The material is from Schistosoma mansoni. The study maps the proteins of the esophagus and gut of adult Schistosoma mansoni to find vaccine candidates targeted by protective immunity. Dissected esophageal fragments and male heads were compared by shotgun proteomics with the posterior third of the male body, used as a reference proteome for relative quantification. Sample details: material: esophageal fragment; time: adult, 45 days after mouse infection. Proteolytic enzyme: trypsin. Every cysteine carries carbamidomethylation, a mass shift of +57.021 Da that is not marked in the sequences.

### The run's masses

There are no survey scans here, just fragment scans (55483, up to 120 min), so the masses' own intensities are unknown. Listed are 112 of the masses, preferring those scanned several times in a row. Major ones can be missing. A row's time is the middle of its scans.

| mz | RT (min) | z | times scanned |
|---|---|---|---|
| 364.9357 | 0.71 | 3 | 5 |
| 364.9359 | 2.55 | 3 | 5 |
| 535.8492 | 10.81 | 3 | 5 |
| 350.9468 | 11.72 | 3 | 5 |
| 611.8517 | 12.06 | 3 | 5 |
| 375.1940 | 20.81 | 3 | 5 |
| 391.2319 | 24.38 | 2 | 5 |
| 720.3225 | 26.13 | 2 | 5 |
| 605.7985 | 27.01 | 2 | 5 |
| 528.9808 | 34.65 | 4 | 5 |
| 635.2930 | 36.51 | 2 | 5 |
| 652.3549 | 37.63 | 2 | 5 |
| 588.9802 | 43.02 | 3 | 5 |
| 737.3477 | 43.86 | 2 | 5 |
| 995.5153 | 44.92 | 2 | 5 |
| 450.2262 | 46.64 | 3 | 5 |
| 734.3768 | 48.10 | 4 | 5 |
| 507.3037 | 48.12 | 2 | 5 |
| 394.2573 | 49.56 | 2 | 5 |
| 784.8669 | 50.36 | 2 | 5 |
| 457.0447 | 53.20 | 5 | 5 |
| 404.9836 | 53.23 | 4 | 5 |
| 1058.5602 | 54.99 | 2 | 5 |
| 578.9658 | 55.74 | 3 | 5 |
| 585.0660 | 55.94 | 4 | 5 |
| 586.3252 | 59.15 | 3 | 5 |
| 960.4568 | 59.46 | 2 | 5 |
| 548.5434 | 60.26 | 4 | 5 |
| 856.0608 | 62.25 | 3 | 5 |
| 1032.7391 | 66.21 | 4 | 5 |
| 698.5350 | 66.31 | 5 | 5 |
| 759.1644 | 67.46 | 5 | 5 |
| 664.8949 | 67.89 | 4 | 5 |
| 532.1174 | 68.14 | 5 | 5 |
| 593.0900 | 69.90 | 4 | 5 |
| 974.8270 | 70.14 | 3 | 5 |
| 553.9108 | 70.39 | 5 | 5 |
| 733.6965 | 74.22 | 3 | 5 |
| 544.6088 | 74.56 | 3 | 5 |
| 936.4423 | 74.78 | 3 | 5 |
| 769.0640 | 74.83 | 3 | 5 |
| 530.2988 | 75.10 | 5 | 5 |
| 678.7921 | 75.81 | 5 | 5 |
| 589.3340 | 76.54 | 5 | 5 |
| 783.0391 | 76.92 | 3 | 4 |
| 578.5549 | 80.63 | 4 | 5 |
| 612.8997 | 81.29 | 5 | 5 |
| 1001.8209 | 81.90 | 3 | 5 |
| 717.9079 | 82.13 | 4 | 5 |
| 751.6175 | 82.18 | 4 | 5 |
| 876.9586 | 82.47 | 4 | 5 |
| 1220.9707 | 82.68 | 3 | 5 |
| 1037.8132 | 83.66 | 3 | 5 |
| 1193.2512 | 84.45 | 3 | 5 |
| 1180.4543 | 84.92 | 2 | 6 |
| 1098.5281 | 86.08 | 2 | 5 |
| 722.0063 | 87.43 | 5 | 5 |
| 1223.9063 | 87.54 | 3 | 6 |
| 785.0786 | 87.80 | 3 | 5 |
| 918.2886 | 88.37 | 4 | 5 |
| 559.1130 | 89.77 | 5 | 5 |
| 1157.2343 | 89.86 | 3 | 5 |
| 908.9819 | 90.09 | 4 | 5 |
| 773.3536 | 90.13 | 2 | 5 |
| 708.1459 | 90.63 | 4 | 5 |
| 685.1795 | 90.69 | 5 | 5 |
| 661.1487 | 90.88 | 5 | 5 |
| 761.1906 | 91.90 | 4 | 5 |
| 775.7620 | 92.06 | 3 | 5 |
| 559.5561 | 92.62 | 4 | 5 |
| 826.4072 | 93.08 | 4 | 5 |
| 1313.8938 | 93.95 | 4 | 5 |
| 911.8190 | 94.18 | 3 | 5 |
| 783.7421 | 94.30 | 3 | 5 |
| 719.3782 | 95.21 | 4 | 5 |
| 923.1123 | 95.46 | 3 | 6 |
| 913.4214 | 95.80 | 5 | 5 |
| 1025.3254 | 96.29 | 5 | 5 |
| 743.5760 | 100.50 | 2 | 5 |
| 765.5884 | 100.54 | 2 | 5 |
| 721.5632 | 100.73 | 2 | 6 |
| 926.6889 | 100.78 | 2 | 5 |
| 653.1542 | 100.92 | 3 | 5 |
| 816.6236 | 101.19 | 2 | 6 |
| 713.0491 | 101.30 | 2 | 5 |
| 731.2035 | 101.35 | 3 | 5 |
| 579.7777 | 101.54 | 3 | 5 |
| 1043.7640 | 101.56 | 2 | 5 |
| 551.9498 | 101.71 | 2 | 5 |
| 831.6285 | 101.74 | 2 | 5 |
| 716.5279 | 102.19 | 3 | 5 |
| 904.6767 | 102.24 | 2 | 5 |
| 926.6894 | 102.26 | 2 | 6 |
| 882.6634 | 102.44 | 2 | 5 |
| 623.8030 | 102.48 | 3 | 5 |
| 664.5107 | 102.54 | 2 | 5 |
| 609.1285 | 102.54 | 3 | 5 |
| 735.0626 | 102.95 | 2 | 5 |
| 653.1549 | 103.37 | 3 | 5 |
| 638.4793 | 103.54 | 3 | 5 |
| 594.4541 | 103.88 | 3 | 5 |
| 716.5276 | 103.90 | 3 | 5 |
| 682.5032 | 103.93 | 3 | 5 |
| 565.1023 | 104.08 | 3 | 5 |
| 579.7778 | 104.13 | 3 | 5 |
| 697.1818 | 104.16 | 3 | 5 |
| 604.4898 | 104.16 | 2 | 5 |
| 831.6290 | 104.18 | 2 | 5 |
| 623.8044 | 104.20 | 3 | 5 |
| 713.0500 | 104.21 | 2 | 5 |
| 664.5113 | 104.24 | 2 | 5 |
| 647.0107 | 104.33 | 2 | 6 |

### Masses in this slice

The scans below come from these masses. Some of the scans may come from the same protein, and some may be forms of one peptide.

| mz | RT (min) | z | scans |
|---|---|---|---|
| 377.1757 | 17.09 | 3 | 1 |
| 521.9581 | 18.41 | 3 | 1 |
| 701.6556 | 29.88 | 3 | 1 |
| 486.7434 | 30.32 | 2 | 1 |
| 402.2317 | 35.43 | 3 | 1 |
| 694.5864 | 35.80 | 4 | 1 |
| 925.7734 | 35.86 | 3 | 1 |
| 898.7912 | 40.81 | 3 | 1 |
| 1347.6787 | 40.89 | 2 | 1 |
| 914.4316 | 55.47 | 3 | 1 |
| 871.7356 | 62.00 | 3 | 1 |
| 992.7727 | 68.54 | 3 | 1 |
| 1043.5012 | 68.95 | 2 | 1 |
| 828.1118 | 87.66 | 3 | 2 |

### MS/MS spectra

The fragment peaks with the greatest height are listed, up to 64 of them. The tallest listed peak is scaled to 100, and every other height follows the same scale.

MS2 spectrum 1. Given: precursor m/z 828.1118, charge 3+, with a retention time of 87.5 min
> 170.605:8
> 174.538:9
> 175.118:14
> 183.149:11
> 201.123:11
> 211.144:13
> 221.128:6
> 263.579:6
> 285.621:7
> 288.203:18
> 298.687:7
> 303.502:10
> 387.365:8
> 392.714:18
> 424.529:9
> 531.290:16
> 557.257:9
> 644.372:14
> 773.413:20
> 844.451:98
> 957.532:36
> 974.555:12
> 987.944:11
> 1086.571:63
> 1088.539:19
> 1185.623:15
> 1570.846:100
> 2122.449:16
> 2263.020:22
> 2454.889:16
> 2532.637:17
Proposed peptides:
- TFGNPASIIDAPLVEIAEINEIR | high
Source protein: Ragulator complex protein LAMTOR1 (A0A5K4EXE4)
Assigned peaks: y7 (844.451) | y9 (1086.571) | y8 (957.532) | y6 (773.413) | y2 (288.203) | y4 (531.290) | y5 (644.372) | y1 (175.118) | int(PL) (211.144) | int(PL-CO) (183.149) | int(SI) (201.123) | a2 (221.128)

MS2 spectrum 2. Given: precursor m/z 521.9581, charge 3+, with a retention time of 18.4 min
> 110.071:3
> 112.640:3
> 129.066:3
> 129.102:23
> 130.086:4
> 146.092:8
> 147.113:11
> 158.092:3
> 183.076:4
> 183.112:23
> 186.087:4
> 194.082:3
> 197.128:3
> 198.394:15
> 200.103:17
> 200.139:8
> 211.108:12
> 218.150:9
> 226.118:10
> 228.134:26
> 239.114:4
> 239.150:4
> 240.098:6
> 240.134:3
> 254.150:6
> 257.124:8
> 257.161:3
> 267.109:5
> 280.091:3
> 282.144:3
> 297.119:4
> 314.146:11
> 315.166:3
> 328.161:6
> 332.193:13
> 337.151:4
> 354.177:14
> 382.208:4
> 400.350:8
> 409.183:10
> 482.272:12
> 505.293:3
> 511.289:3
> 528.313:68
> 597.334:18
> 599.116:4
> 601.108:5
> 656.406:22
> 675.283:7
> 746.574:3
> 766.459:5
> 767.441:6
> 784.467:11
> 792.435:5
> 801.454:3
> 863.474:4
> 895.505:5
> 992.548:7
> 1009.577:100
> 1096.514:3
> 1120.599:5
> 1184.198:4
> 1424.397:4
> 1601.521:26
Proposed peptides:
- LNAQQPQQKPVNAK | very high
Source protein: PDZ domain-containing protein (A0A3Q0KR42)
Assigned peaks: y9 (1009.577) | y5 (528.313) | b2 (228.134) | y1-H2O (129.102) | y6 (656.406) | int(AQ) (200.103) | int(QQP) (354.177) | y3 (332.193) | int(PQQK) (482.272) | b2-NH3 (211.108) | y1 (147.113) | int(NAQ) (314.146) | y7 (784.467) | int(QP) (226.118) | y2 (218.150) | a2 (200.139) | int(QQ) (257.124) | y9-NH3 (992.548) | int(AQQ) (328.161) | y7-NH3 (767.441) | y8-NH3 (895.505) | int(NA) (186.087) | y1-NH3 (130.086) | int(PVNA) (382.208) | y3-NH3 (315.166) | int(NA-CO) (158.092) | int(QK) (257.161) | int(PV) (197.128) | b3-NH3 (282.144) | y9 2+ (505.293) | y5-NH3 (511.289)

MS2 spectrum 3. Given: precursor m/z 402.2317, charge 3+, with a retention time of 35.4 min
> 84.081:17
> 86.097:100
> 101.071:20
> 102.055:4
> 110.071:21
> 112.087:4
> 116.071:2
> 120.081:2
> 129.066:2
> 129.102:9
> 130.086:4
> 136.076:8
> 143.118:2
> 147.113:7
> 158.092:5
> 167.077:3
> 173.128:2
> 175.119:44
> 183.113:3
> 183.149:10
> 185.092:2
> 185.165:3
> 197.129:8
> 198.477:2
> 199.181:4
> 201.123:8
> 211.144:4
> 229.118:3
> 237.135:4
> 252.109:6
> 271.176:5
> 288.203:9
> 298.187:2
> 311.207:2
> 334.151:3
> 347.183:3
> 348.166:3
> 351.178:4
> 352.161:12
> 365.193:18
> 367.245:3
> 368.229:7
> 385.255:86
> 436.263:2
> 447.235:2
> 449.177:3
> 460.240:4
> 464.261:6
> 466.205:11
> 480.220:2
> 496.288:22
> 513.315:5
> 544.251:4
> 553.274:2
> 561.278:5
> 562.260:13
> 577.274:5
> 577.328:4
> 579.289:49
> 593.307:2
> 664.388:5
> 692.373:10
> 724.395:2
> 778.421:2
Proposed peptides:
- LNHVDIQPLR | very high
Source protein: PDZ domain-containing protein (A0A3Q0KR42)
Assigned peaks: imm. L/I (86.097) | y3 (385.255) | b5 (579.289) | y1 (175.119) | y4-NH3 (496.288) | imm. H (110.071) | imm. Q (101.071) | b3 (365.193) | b5-NH3 (562.260) | int(HVD) (352.161) | int(NHVD) (466.205) | int(PL-CO) (183.149) | b6 (692.373) | y2 (288.203) | int(DI-CO) (201.123) | y3-NH3 (368.229) | int(NH) (252.109) | b4 (464.261) | y4 (513.315) | y2-NH3 (271.176) | y1-NH3 (158.092) | b5-H2O (561.278) | int(HV) (237.135) | int(PL) (211.144) | int(NHV) (351.178) | imm. R-NH3 (112.087) | b3-NH3 (348.166) | b3-H2O (347.183) | int(DI) (229.118) | y3-H2O (367.245) | y6-NH3 (724.395) | b4-NH3 (447.235)

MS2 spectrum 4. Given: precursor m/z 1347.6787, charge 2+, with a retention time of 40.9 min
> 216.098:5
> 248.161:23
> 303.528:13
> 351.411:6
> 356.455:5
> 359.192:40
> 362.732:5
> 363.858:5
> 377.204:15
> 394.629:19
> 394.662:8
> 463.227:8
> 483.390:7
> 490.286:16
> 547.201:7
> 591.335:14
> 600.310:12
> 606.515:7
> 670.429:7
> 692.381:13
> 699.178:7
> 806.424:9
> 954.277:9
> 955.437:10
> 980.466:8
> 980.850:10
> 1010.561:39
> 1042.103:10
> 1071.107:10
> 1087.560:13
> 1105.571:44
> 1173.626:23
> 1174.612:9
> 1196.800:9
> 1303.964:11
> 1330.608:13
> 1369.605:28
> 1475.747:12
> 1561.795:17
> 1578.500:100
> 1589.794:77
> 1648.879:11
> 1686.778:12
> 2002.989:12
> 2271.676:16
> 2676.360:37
Proposed peptides:
- EQSVRPVTIYSTNNPTTNTTIETK | high
Source protein: PDZ domain-containing protein (A0A3Q0KR42)
Assigned peaks: b14 (1589.794) | y10 (1105.571) | y3-H2O (359.192) | b9 (1010.561) | b10 (1173.626) | y2 (248.161) | a14 (1561.795) | y4 (490.286) | y3 (377.204) | y5 (591.335) | y10-H2O (1087.560) | y6 (692.381) | b5 (600.310) | b18 (2002.989) | b13 (1475.747) | y7 (806.424) | int(QS) (216.098)

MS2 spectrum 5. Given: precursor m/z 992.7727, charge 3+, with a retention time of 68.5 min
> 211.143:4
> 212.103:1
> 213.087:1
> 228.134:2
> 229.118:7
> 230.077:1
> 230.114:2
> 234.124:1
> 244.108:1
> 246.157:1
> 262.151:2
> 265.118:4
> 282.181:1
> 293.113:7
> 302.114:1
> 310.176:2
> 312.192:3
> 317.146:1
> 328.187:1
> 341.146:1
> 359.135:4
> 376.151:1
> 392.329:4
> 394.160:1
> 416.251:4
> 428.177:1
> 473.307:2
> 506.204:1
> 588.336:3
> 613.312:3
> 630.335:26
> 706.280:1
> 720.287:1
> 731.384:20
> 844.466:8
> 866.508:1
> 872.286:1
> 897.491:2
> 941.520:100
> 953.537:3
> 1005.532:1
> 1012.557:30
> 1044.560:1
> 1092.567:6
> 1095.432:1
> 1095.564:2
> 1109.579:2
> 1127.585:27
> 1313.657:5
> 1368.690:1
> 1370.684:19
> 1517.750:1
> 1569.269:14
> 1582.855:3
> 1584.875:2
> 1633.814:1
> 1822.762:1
Proposed peptides:
- YETQSEYGGTDNNFGWDAPITPTWAR | high
Source protein: PDZ domain-containing protein (A0A3Q0KR42)
Assigned peaks: y8 (941.520) | y9 (1012.557) | y10 (1127.585) | y5 (630.335) | y6 (731.384) | y12 (1370.684) | y7 (844.466) | b2 (293.113) | y11 (1313.657) | a2 (265.118) | int(GWD) (359.135) | int(PI) (211.143) | y5-NH3 (613.312) | int(PIT) (312.192) | int(TQ) (230.114) | y10-H2O (1109.579) | int(DN) (230.077) | int(WD) (302.114) | y2 (246.157) | int(TQ-H2O) (212.103) | y13 (1517.750) | int(GW) (244.108) | b6-H2O (720.287) | b3-H2O (376.151) | int(API) (282.181) | int(TQS) (317.146) | b3 (394.160) | int(FGWD) (506.204)

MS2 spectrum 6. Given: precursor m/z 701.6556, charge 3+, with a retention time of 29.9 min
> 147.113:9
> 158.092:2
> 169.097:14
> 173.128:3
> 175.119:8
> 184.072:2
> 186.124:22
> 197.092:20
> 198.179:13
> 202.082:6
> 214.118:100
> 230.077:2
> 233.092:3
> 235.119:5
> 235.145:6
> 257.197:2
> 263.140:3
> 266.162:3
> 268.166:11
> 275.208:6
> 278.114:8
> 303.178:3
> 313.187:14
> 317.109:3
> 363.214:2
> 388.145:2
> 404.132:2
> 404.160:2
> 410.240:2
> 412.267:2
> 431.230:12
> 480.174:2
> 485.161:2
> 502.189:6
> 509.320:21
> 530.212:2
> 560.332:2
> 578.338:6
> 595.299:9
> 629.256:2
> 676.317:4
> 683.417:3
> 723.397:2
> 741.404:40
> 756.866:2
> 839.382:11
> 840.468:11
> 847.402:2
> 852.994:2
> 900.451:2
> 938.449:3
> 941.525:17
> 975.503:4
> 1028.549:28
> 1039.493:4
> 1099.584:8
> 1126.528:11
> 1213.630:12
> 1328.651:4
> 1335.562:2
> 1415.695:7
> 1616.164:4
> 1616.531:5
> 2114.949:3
Proposed peptides:
- VNVYNSDNASTVYS[Phospho]PHKK | very high
Source protein: PDZ domain-containing protein (A0A3Q0KR42)
Assigned peaks: b2 (214.118) | y6-H3PO4 (741.404) | y9-H3PO4 (1028.549) | a2 (186.124) | y4 (509.320) | b2-NH3 (197.092) | y8-H3PO4 (941.525) | b3 (313.187) | y11-H3PO4 (1213.630) | y6 (839.382) | y9 (1126.528) | y7-H3PO4 (840.468) | y1 (147.113) | int(YN) (278.114) | y10-H3PO4 (1099.584) | y13-H3PO4 (1415.695) | int(VY-CO) (235.145) | y5-H3PO4 (578.338) | int(NS) (202.082) | y2 (275.208) | int(PH) (235.119) | y12-H3PO4 (1328.651) | y5 (676.317) | y8 (1039.493) | int(VY) (263.140) | int(HK) (266.162) | y7 (938.449) | int(NSD) (317.109) | int(DN) (230.077) | y3 (412.267) | int(PHK) (363.214) | int(S[Phospho]PHK) (530.212) | int(NS-H2O) (184.072) | int(SDNA) (388.145) | int(YNSD) (480.174) | y2-H2O (257.197)

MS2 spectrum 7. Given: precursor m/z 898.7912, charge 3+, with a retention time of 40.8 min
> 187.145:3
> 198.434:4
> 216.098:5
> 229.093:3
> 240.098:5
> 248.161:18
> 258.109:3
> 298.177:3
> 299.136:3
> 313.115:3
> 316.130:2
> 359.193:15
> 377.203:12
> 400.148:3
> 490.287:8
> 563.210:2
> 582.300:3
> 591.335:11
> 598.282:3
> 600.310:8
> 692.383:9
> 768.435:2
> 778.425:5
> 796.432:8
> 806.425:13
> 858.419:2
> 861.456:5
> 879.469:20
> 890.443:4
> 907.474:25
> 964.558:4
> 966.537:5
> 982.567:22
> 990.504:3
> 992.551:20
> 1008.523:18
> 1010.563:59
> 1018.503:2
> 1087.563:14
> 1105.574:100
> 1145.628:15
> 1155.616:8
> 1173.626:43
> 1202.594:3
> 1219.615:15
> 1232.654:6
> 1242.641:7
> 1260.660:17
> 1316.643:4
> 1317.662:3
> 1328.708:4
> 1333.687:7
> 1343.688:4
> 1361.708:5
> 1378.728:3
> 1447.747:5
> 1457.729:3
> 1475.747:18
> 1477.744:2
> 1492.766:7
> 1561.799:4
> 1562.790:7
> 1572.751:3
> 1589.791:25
Same neutral mass as scan 4, at another charge and at about the same time. Shared peaks include that scan's b14, y2, y3, y4, y5, y6, y7 and y10.
Proposed peptides:
- EQSVRPVTIYSTNNPTTNTTIETK | very high
Source protein: PDZ domain-containing protein (A0A3Q0KR42)
Assigned peaks: y10 (1105.574) | b9 (1010.563) | b10 (1173.626) | b14 (1589.791) | y8 (907.474) | a9 (982.567) | b8-H2O (879.469) | b9-H2O (992.551) | b13 (1475.747) | y2 (248.161) | y9 (1008.523) | b11 (1260.660) | y3-H2O (359.193) | y11 (1219.615) | a10 (1145.628) | y10-H2O (1087.563) | y7 (806.425) | y3 (377.203) | y5 (591.335) | y6 (692.383) | b7 (796.432) | b10-H2O (1155.616) | y4 (490.287) | b5 (600.310) | b11-H2O (1242.641) | a14 isotope (1562.790) | int(QS) (216.098) | b2-H2O (240.098) | b7-H2O (778.425) | b12 (1361.708) | a13 (1447.747) | a14 (1561.799) | b12-H2O (1343.688) | y8-NH3 (890.443) | y12-NH3 (1316.643) | y9-H2O (990.504) | int(PVT) (298.177) | b5-H2O (582.300) | y11-NH3 (1202.594) | int(NN) (229.093) | b2 (258.109) | b13-H2O (1457.729) | a7 (768.435)

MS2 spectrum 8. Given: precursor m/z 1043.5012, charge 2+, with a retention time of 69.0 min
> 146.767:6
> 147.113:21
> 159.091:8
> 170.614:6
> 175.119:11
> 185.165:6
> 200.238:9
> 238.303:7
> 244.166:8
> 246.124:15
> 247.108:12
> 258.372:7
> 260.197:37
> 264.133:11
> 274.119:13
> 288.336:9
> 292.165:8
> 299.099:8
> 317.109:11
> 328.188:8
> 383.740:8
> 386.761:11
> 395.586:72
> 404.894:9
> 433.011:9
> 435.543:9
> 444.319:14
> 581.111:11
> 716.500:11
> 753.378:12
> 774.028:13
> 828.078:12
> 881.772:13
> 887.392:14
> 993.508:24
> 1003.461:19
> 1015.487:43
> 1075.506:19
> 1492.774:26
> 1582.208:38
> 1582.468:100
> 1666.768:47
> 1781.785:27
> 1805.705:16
Proposed peptides: unassigned

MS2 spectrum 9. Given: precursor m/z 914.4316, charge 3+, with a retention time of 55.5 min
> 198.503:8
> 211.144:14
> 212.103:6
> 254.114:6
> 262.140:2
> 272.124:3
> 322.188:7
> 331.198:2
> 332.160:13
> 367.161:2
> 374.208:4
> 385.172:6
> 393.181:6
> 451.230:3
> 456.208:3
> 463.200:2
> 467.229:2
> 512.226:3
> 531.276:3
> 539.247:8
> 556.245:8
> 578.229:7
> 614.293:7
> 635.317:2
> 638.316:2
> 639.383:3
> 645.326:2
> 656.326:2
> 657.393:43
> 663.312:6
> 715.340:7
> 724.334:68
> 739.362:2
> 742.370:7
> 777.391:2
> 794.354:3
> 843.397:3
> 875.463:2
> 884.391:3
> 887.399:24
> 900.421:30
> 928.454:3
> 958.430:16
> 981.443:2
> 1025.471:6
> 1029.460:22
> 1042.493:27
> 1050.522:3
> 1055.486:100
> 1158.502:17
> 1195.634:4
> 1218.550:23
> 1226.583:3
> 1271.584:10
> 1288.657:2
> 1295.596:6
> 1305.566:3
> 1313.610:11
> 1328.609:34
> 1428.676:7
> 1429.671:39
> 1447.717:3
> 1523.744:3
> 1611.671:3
Proposed peptides:
- KVESSPNWNPSSPIYPAYPAYMDK | very high
Source protein: PDZ domain-containing protein (A0A3Q0KR42)
Assigned peaks: y9 (1055.486) | y6 (724.334) | b9 (1042.493) | y7 (887.399) | y10 (1218.550) | y8 (958.430) | b2-NH3 (211.144) | int(YPA) (332.160) | b12 (1313.610) | y4 (556.245) | int(PAYMD) (578.229) | y12 (1428.676) | b7 (742.370) | int(PN) (212.103) | int(SSP-H2O) (254.114) | int(PAYPAY) (663.312) | b9-NH3 (1025.471) | b12-H2O (1295.596) | y3 (393.181) | int(PIY) (374.208) | int(PNWN) (512.226) | b8 (928.454) | b5 (531.276) | b11 (1226.583) | b14 (1523.744) | int(SSP) (272.124) | int(PSSPIY) (645.326) | y2 (262.140) | int(PAYM) (463.200)
Further peaks fit a co-eluting peptide: KATGSLVPGTEATVTGIEEGQTYEFR (3+), giving y2 (322.188) | y3 (451.230) | y4 (614.293) | b7 (657.393) | y5 (715.340) | y6 (843.397) | y7 (900.421) | y8 (1029.460) | y9 (1158.502) | y10 (1271.584) | y11 (1328.609)

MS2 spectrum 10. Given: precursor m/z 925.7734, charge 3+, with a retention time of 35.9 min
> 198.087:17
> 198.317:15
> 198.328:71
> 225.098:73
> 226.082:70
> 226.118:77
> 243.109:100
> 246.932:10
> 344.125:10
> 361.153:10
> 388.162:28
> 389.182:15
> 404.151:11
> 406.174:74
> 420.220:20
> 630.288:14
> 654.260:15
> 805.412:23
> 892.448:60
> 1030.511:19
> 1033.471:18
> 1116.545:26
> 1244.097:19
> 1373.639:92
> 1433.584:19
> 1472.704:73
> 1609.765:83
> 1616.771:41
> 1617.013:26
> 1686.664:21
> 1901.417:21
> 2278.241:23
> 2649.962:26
Proposed peptides:
- QNYPQYSATIHVQESHSTGNITSGR | high
Source protein: PDZ domain-containing protein (A0A3Q0KR42)
Assigned peaks: b2 (243.109) | y13 (1373.639) | y15 (1609.765) | int(PQ) (226.118) | b3 (406.174) | y14 (1472.704) | b2-H2O (225.098) | b2-NH3 (226.082) | y9 (892.448) | b3-H2O (388.162) | y11 (1116.545) | y8 (805.412) | y4 (420.220) | int(YPQ) (389.182)

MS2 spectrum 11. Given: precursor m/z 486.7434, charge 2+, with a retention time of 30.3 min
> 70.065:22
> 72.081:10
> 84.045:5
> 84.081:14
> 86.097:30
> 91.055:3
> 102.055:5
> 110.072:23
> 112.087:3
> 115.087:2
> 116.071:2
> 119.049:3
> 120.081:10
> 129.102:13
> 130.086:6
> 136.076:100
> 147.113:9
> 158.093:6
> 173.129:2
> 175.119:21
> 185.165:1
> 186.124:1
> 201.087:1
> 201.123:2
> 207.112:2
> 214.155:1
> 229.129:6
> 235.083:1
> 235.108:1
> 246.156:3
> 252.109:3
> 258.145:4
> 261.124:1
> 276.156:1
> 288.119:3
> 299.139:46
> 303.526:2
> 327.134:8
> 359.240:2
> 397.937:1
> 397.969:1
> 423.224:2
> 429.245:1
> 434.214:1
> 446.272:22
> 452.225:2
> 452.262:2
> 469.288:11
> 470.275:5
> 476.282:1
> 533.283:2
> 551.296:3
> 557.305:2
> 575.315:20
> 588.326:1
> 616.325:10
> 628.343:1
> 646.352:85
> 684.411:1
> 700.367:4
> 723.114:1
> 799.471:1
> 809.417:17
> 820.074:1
Proposed peptides:
- YYAESIAR | very high
Source protein: Ragulator complex protein LAMTOR1 (A0A5K4EXE4)
Assigned peaks: imm. Y (136.076) | y6 (646.352) | a2 (299.139) | imm. L/I (86.097) | y4 (446.272) | y1 (175.119) | y5 (575.315) | y7 (809.417) | b2 (327.134) | y2-NH3 (229.129) | y1-NH3 (158.093) | imm. E (102.055) | imm. E-H2O (84.045) | imm. R-NH3 (112.087) | int(AES) (288.119) | y2 (246.156) | y3 (359.240) | int(SI-CO) (173.129) | int(SI) (201.123) | y5-H2O (557.305) | int(YA-CO) (207.112) | int(AE) (201.087) | y4-NH3 (429.245) | y6-H2O (628.343) | int(YA) (235.108)

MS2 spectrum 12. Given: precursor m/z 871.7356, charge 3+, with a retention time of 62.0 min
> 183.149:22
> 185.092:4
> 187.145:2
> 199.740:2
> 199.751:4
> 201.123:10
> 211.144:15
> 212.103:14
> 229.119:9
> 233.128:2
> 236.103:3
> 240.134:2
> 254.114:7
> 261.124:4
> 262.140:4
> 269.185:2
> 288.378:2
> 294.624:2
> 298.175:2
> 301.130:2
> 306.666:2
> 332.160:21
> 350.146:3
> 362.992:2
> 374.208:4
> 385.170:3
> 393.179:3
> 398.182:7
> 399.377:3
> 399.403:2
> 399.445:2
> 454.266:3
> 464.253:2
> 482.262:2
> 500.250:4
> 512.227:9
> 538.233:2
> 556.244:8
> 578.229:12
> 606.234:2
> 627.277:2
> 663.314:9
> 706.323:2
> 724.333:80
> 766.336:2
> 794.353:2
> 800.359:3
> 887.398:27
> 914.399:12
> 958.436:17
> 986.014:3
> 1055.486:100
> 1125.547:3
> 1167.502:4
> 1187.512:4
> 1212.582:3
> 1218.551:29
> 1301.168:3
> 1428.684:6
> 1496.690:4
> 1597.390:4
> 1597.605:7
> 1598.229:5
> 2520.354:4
Compared with scan 9, the neutral mass is about 128.09 Da lighter. The peaks in common include scan 9's y3, y4, y6, y7, y8, y9, y10 and y12. Shifted by that mass: that scan's b8 to 800.359 (b7 here), b9 to 914.399 (b8 here).
Proposed peptides:
- VESSPNWNPSSPIYPAYPAYMDK | very high
Source protein: PDZ domain-containing protein (A0A3Q0KR42)
Assigned peaks: y9 (1055.486) | y6 (724.333) | y10 (1218.551) | y7 (887.398) | int(PI-CO) (183.149) | int(YPA) (332.160) | y8 (958.436) | int(PI) (211.144) | int(PN) (212.103) | int(PAYMD) (578.229) | b8 (914.399) | a2 (201.123) | b2 (229.119) | int(PNWN) (512.227) | int(PAYPAY) (663.314) | y4 (556.244) | int(PNW) (398.182) | y12 (1428.684) | b11-H2O (1167.502) | int(PIY) (374.208) | y2 (262.140) | int(PAYPA) (500.250) | int(YP) (261.124) | int(SP) (185.092) | b7 (800.359) | y3 (393.179) | b4-H2O (385.170) | y6-H2O (706.323) | y5 (627.277) | y4-H2O (538.233) | int(SPI) (298.175) | int(PSSPI) (482.262) | int(YP-CO) (233.128) | int(NW) (301.130)

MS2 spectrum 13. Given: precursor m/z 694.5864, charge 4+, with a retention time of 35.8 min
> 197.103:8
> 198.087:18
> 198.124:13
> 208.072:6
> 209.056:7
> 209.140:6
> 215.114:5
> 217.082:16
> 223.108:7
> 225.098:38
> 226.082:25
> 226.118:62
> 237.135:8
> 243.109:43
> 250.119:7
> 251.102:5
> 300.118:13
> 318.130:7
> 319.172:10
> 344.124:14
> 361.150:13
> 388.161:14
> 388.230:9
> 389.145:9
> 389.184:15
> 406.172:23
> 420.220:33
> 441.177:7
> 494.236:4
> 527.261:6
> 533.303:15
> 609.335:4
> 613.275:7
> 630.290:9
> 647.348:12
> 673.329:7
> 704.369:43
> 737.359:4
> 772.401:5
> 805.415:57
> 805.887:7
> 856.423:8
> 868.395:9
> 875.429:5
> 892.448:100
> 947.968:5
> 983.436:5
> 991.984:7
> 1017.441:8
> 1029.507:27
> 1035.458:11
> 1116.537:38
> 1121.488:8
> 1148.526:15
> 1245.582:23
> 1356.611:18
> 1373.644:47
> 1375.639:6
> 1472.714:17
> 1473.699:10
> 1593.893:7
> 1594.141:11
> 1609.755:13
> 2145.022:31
Same neutral mass as scan 10, at another charge and at about the same time. Recurring here: that scan's b3, y4, y8, y9, y11, y13, y14 and y15.
Proposed peptides:
- QNYPQYSATIHVQESHSTGNITSGR | high
Source protein: PDZ domain-containing protein (A0A3Q0KR42)
Assigned peaks: y9 (892.448) | int(PQ) (226.118) | y8 (805.415) | y13 (1373.644) | y7 (704.369) | b2 (243.109) | b2-H2O (225.098) | y11 (1116.537) | y4 (420.220) | y20 (2145.022) | y10 (1029.507) | b2-NH3 (226.082) | b3 (406.172) | y12 (1245.582) | y13-NH3 (1356.611) | y14 (1472.714) | int(ES) (217.082) | y5 (533.303) | b10-H2O (1148.526) | int(YPQ) (389.184) | b3-H2O (388.161) | int(PQ-CO) (198.124) | y15 (1609.755) | y6 (647.348) | b9-H2O (1035.458) | y3 (319.172) | b3-NH3 (389.145) | int(HV) (237.135) | int(YS-CO) (223.108) | b5-H2O (613.275) | int(HV-CO) (209.140) | y18 2+ (947.968) | int(YS) (251.102) | a2 (215.114) | y9-NH3 (875.429) | int(HVQE) (494.236)

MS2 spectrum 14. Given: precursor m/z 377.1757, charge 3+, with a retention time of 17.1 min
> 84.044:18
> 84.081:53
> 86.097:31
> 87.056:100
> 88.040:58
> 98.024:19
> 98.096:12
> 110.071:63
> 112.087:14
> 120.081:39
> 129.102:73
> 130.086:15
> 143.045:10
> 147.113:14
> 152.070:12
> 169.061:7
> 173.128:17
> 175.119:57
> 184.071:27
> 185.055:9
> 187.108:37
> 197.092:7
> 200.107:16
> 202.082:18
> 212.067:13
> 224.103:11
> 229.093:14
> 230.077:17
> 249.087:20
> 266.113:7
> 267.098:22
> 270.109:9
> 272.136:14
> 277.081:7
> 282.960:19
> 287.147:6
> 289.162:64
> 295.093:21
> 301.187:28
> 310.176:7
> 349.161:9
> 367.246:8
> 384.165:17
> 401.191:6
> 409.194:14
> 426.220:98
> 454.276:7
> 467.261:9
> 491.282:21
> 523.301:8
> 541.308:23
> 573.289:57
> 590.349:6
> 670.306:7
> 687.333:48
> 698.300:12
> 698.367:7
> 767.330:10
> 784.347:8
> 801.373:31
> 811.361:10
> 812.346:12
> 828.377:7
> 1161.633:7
Proposed peptides:
- NDVNNFHNR | very high
Source protein: PDZ domain-containing protein (A0A3Q0KR42)
Assigned peaks: a1 (87.056) | y3 (426.220) | y2 (289.162) | imm. H (110.071) | imm. D (88.040) | y1 (175.119) | y4 (573.289) | y5 (687.333) | imm. F (120.081) | y6 (801.373) | a2 (202.082) | b2 (230.077) | y2-NH3 (272.136) | y3-NH3 (409.194) | int(NN) (229.093) | imm. R-NH3 (112.087) | b2-H2O (212.067) | y6-NH3 (784.347) | y5-NH3 (670.306) | y6 2+ (401.191) | y4 2+ (287.147)
Further peaks fit a co-eluting peptide: RPLSSVDTKK (3+), giving y1 (147.113) | b3 (367.246) | b4 (454.276) | y4 (491.282) | b5 (541.308) | y5 (590.349)

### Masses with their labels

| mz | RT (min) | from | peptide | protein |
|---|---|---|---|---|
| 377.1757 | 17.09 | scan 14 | NDVNNFHNR | PDZ domain-containing protein (A0A3Q0KR42) |
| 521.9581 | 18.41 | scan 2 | LNAQQPQQKPVNAK | PDZ domain-containing protein (A0A3Q0KR42) |
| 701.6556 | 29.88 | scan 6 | VNVYNSDNASTVYS[Phospho]PHKK | PDZ domain-containing protein (A0A3Q0KR42) |
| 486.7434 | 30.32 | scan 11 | YYAESIAR | Ragulator complex protein LAMTOR1 (A0A5K4EXE4) |
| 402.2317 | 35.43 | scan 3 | LNHVDIQPLR | PDZ domain-containing protein (A0A3Q0KR42) |
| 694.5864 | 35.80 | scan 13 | QNYPQYSATIHVQESHSTGNITSGR | PDZ domain-containing protein (A0A3Q0KR42) |
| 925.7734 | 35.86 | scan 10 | QNYPQYSATIHVQESHSTGNITSGR | PDZ domain-containing protein (A0A3Q0KR42) |
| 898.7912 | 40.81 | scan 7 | EQSVRPVTIYSTNNPTTNTTIETK | PDZ domain-containing protein (A0A3Q0KR42) |
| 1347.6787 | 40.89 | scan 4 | EQSVRPVTIYSTNNPTTNTTIETK | PDZ domain-containing protein (A0A3Q0KR42) |
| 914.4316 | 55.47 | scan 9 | KVESSPNWNPSSPIYPAYPAYMDK | PDZ domain-containing protein (A0A3Q0KR42) |
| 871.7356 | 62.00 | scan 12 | VESSPNWNPSSPIYPAYPAYMDK | PDZ domain-containing protein (A0A3Q0KR42) |
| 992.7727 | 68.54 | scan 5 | YETQSEYGGTDNNFGWDAPITPTWAR | PDZ domain-containing protein (A0A3Q0KR42) |
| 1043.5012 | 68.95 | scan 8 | unassigned | - |
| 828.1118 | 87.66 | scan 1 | TFGNPASIIDAPLVEIAEINEIR | Ragulator complex protein LAMTOR1 (A0A5K4EXE4) |

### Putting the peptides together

- Scans 1 and 11: 2 peptides of Ragulator complex protein LAMTOR1 (A0A5K4EXE4). These scans cover residues 94-101 and 116-138 of its 166 residues.
- Scans 2, 3, 4, 5, 6, 7, 9, 10, 12, 13 and 14: 9 peptides of PDZ domain-containing protein (A0A3Q0KR42). These scans cover residues 130-143, 193-227, 295-319, 372-422 and 426-449 of its 497 residues.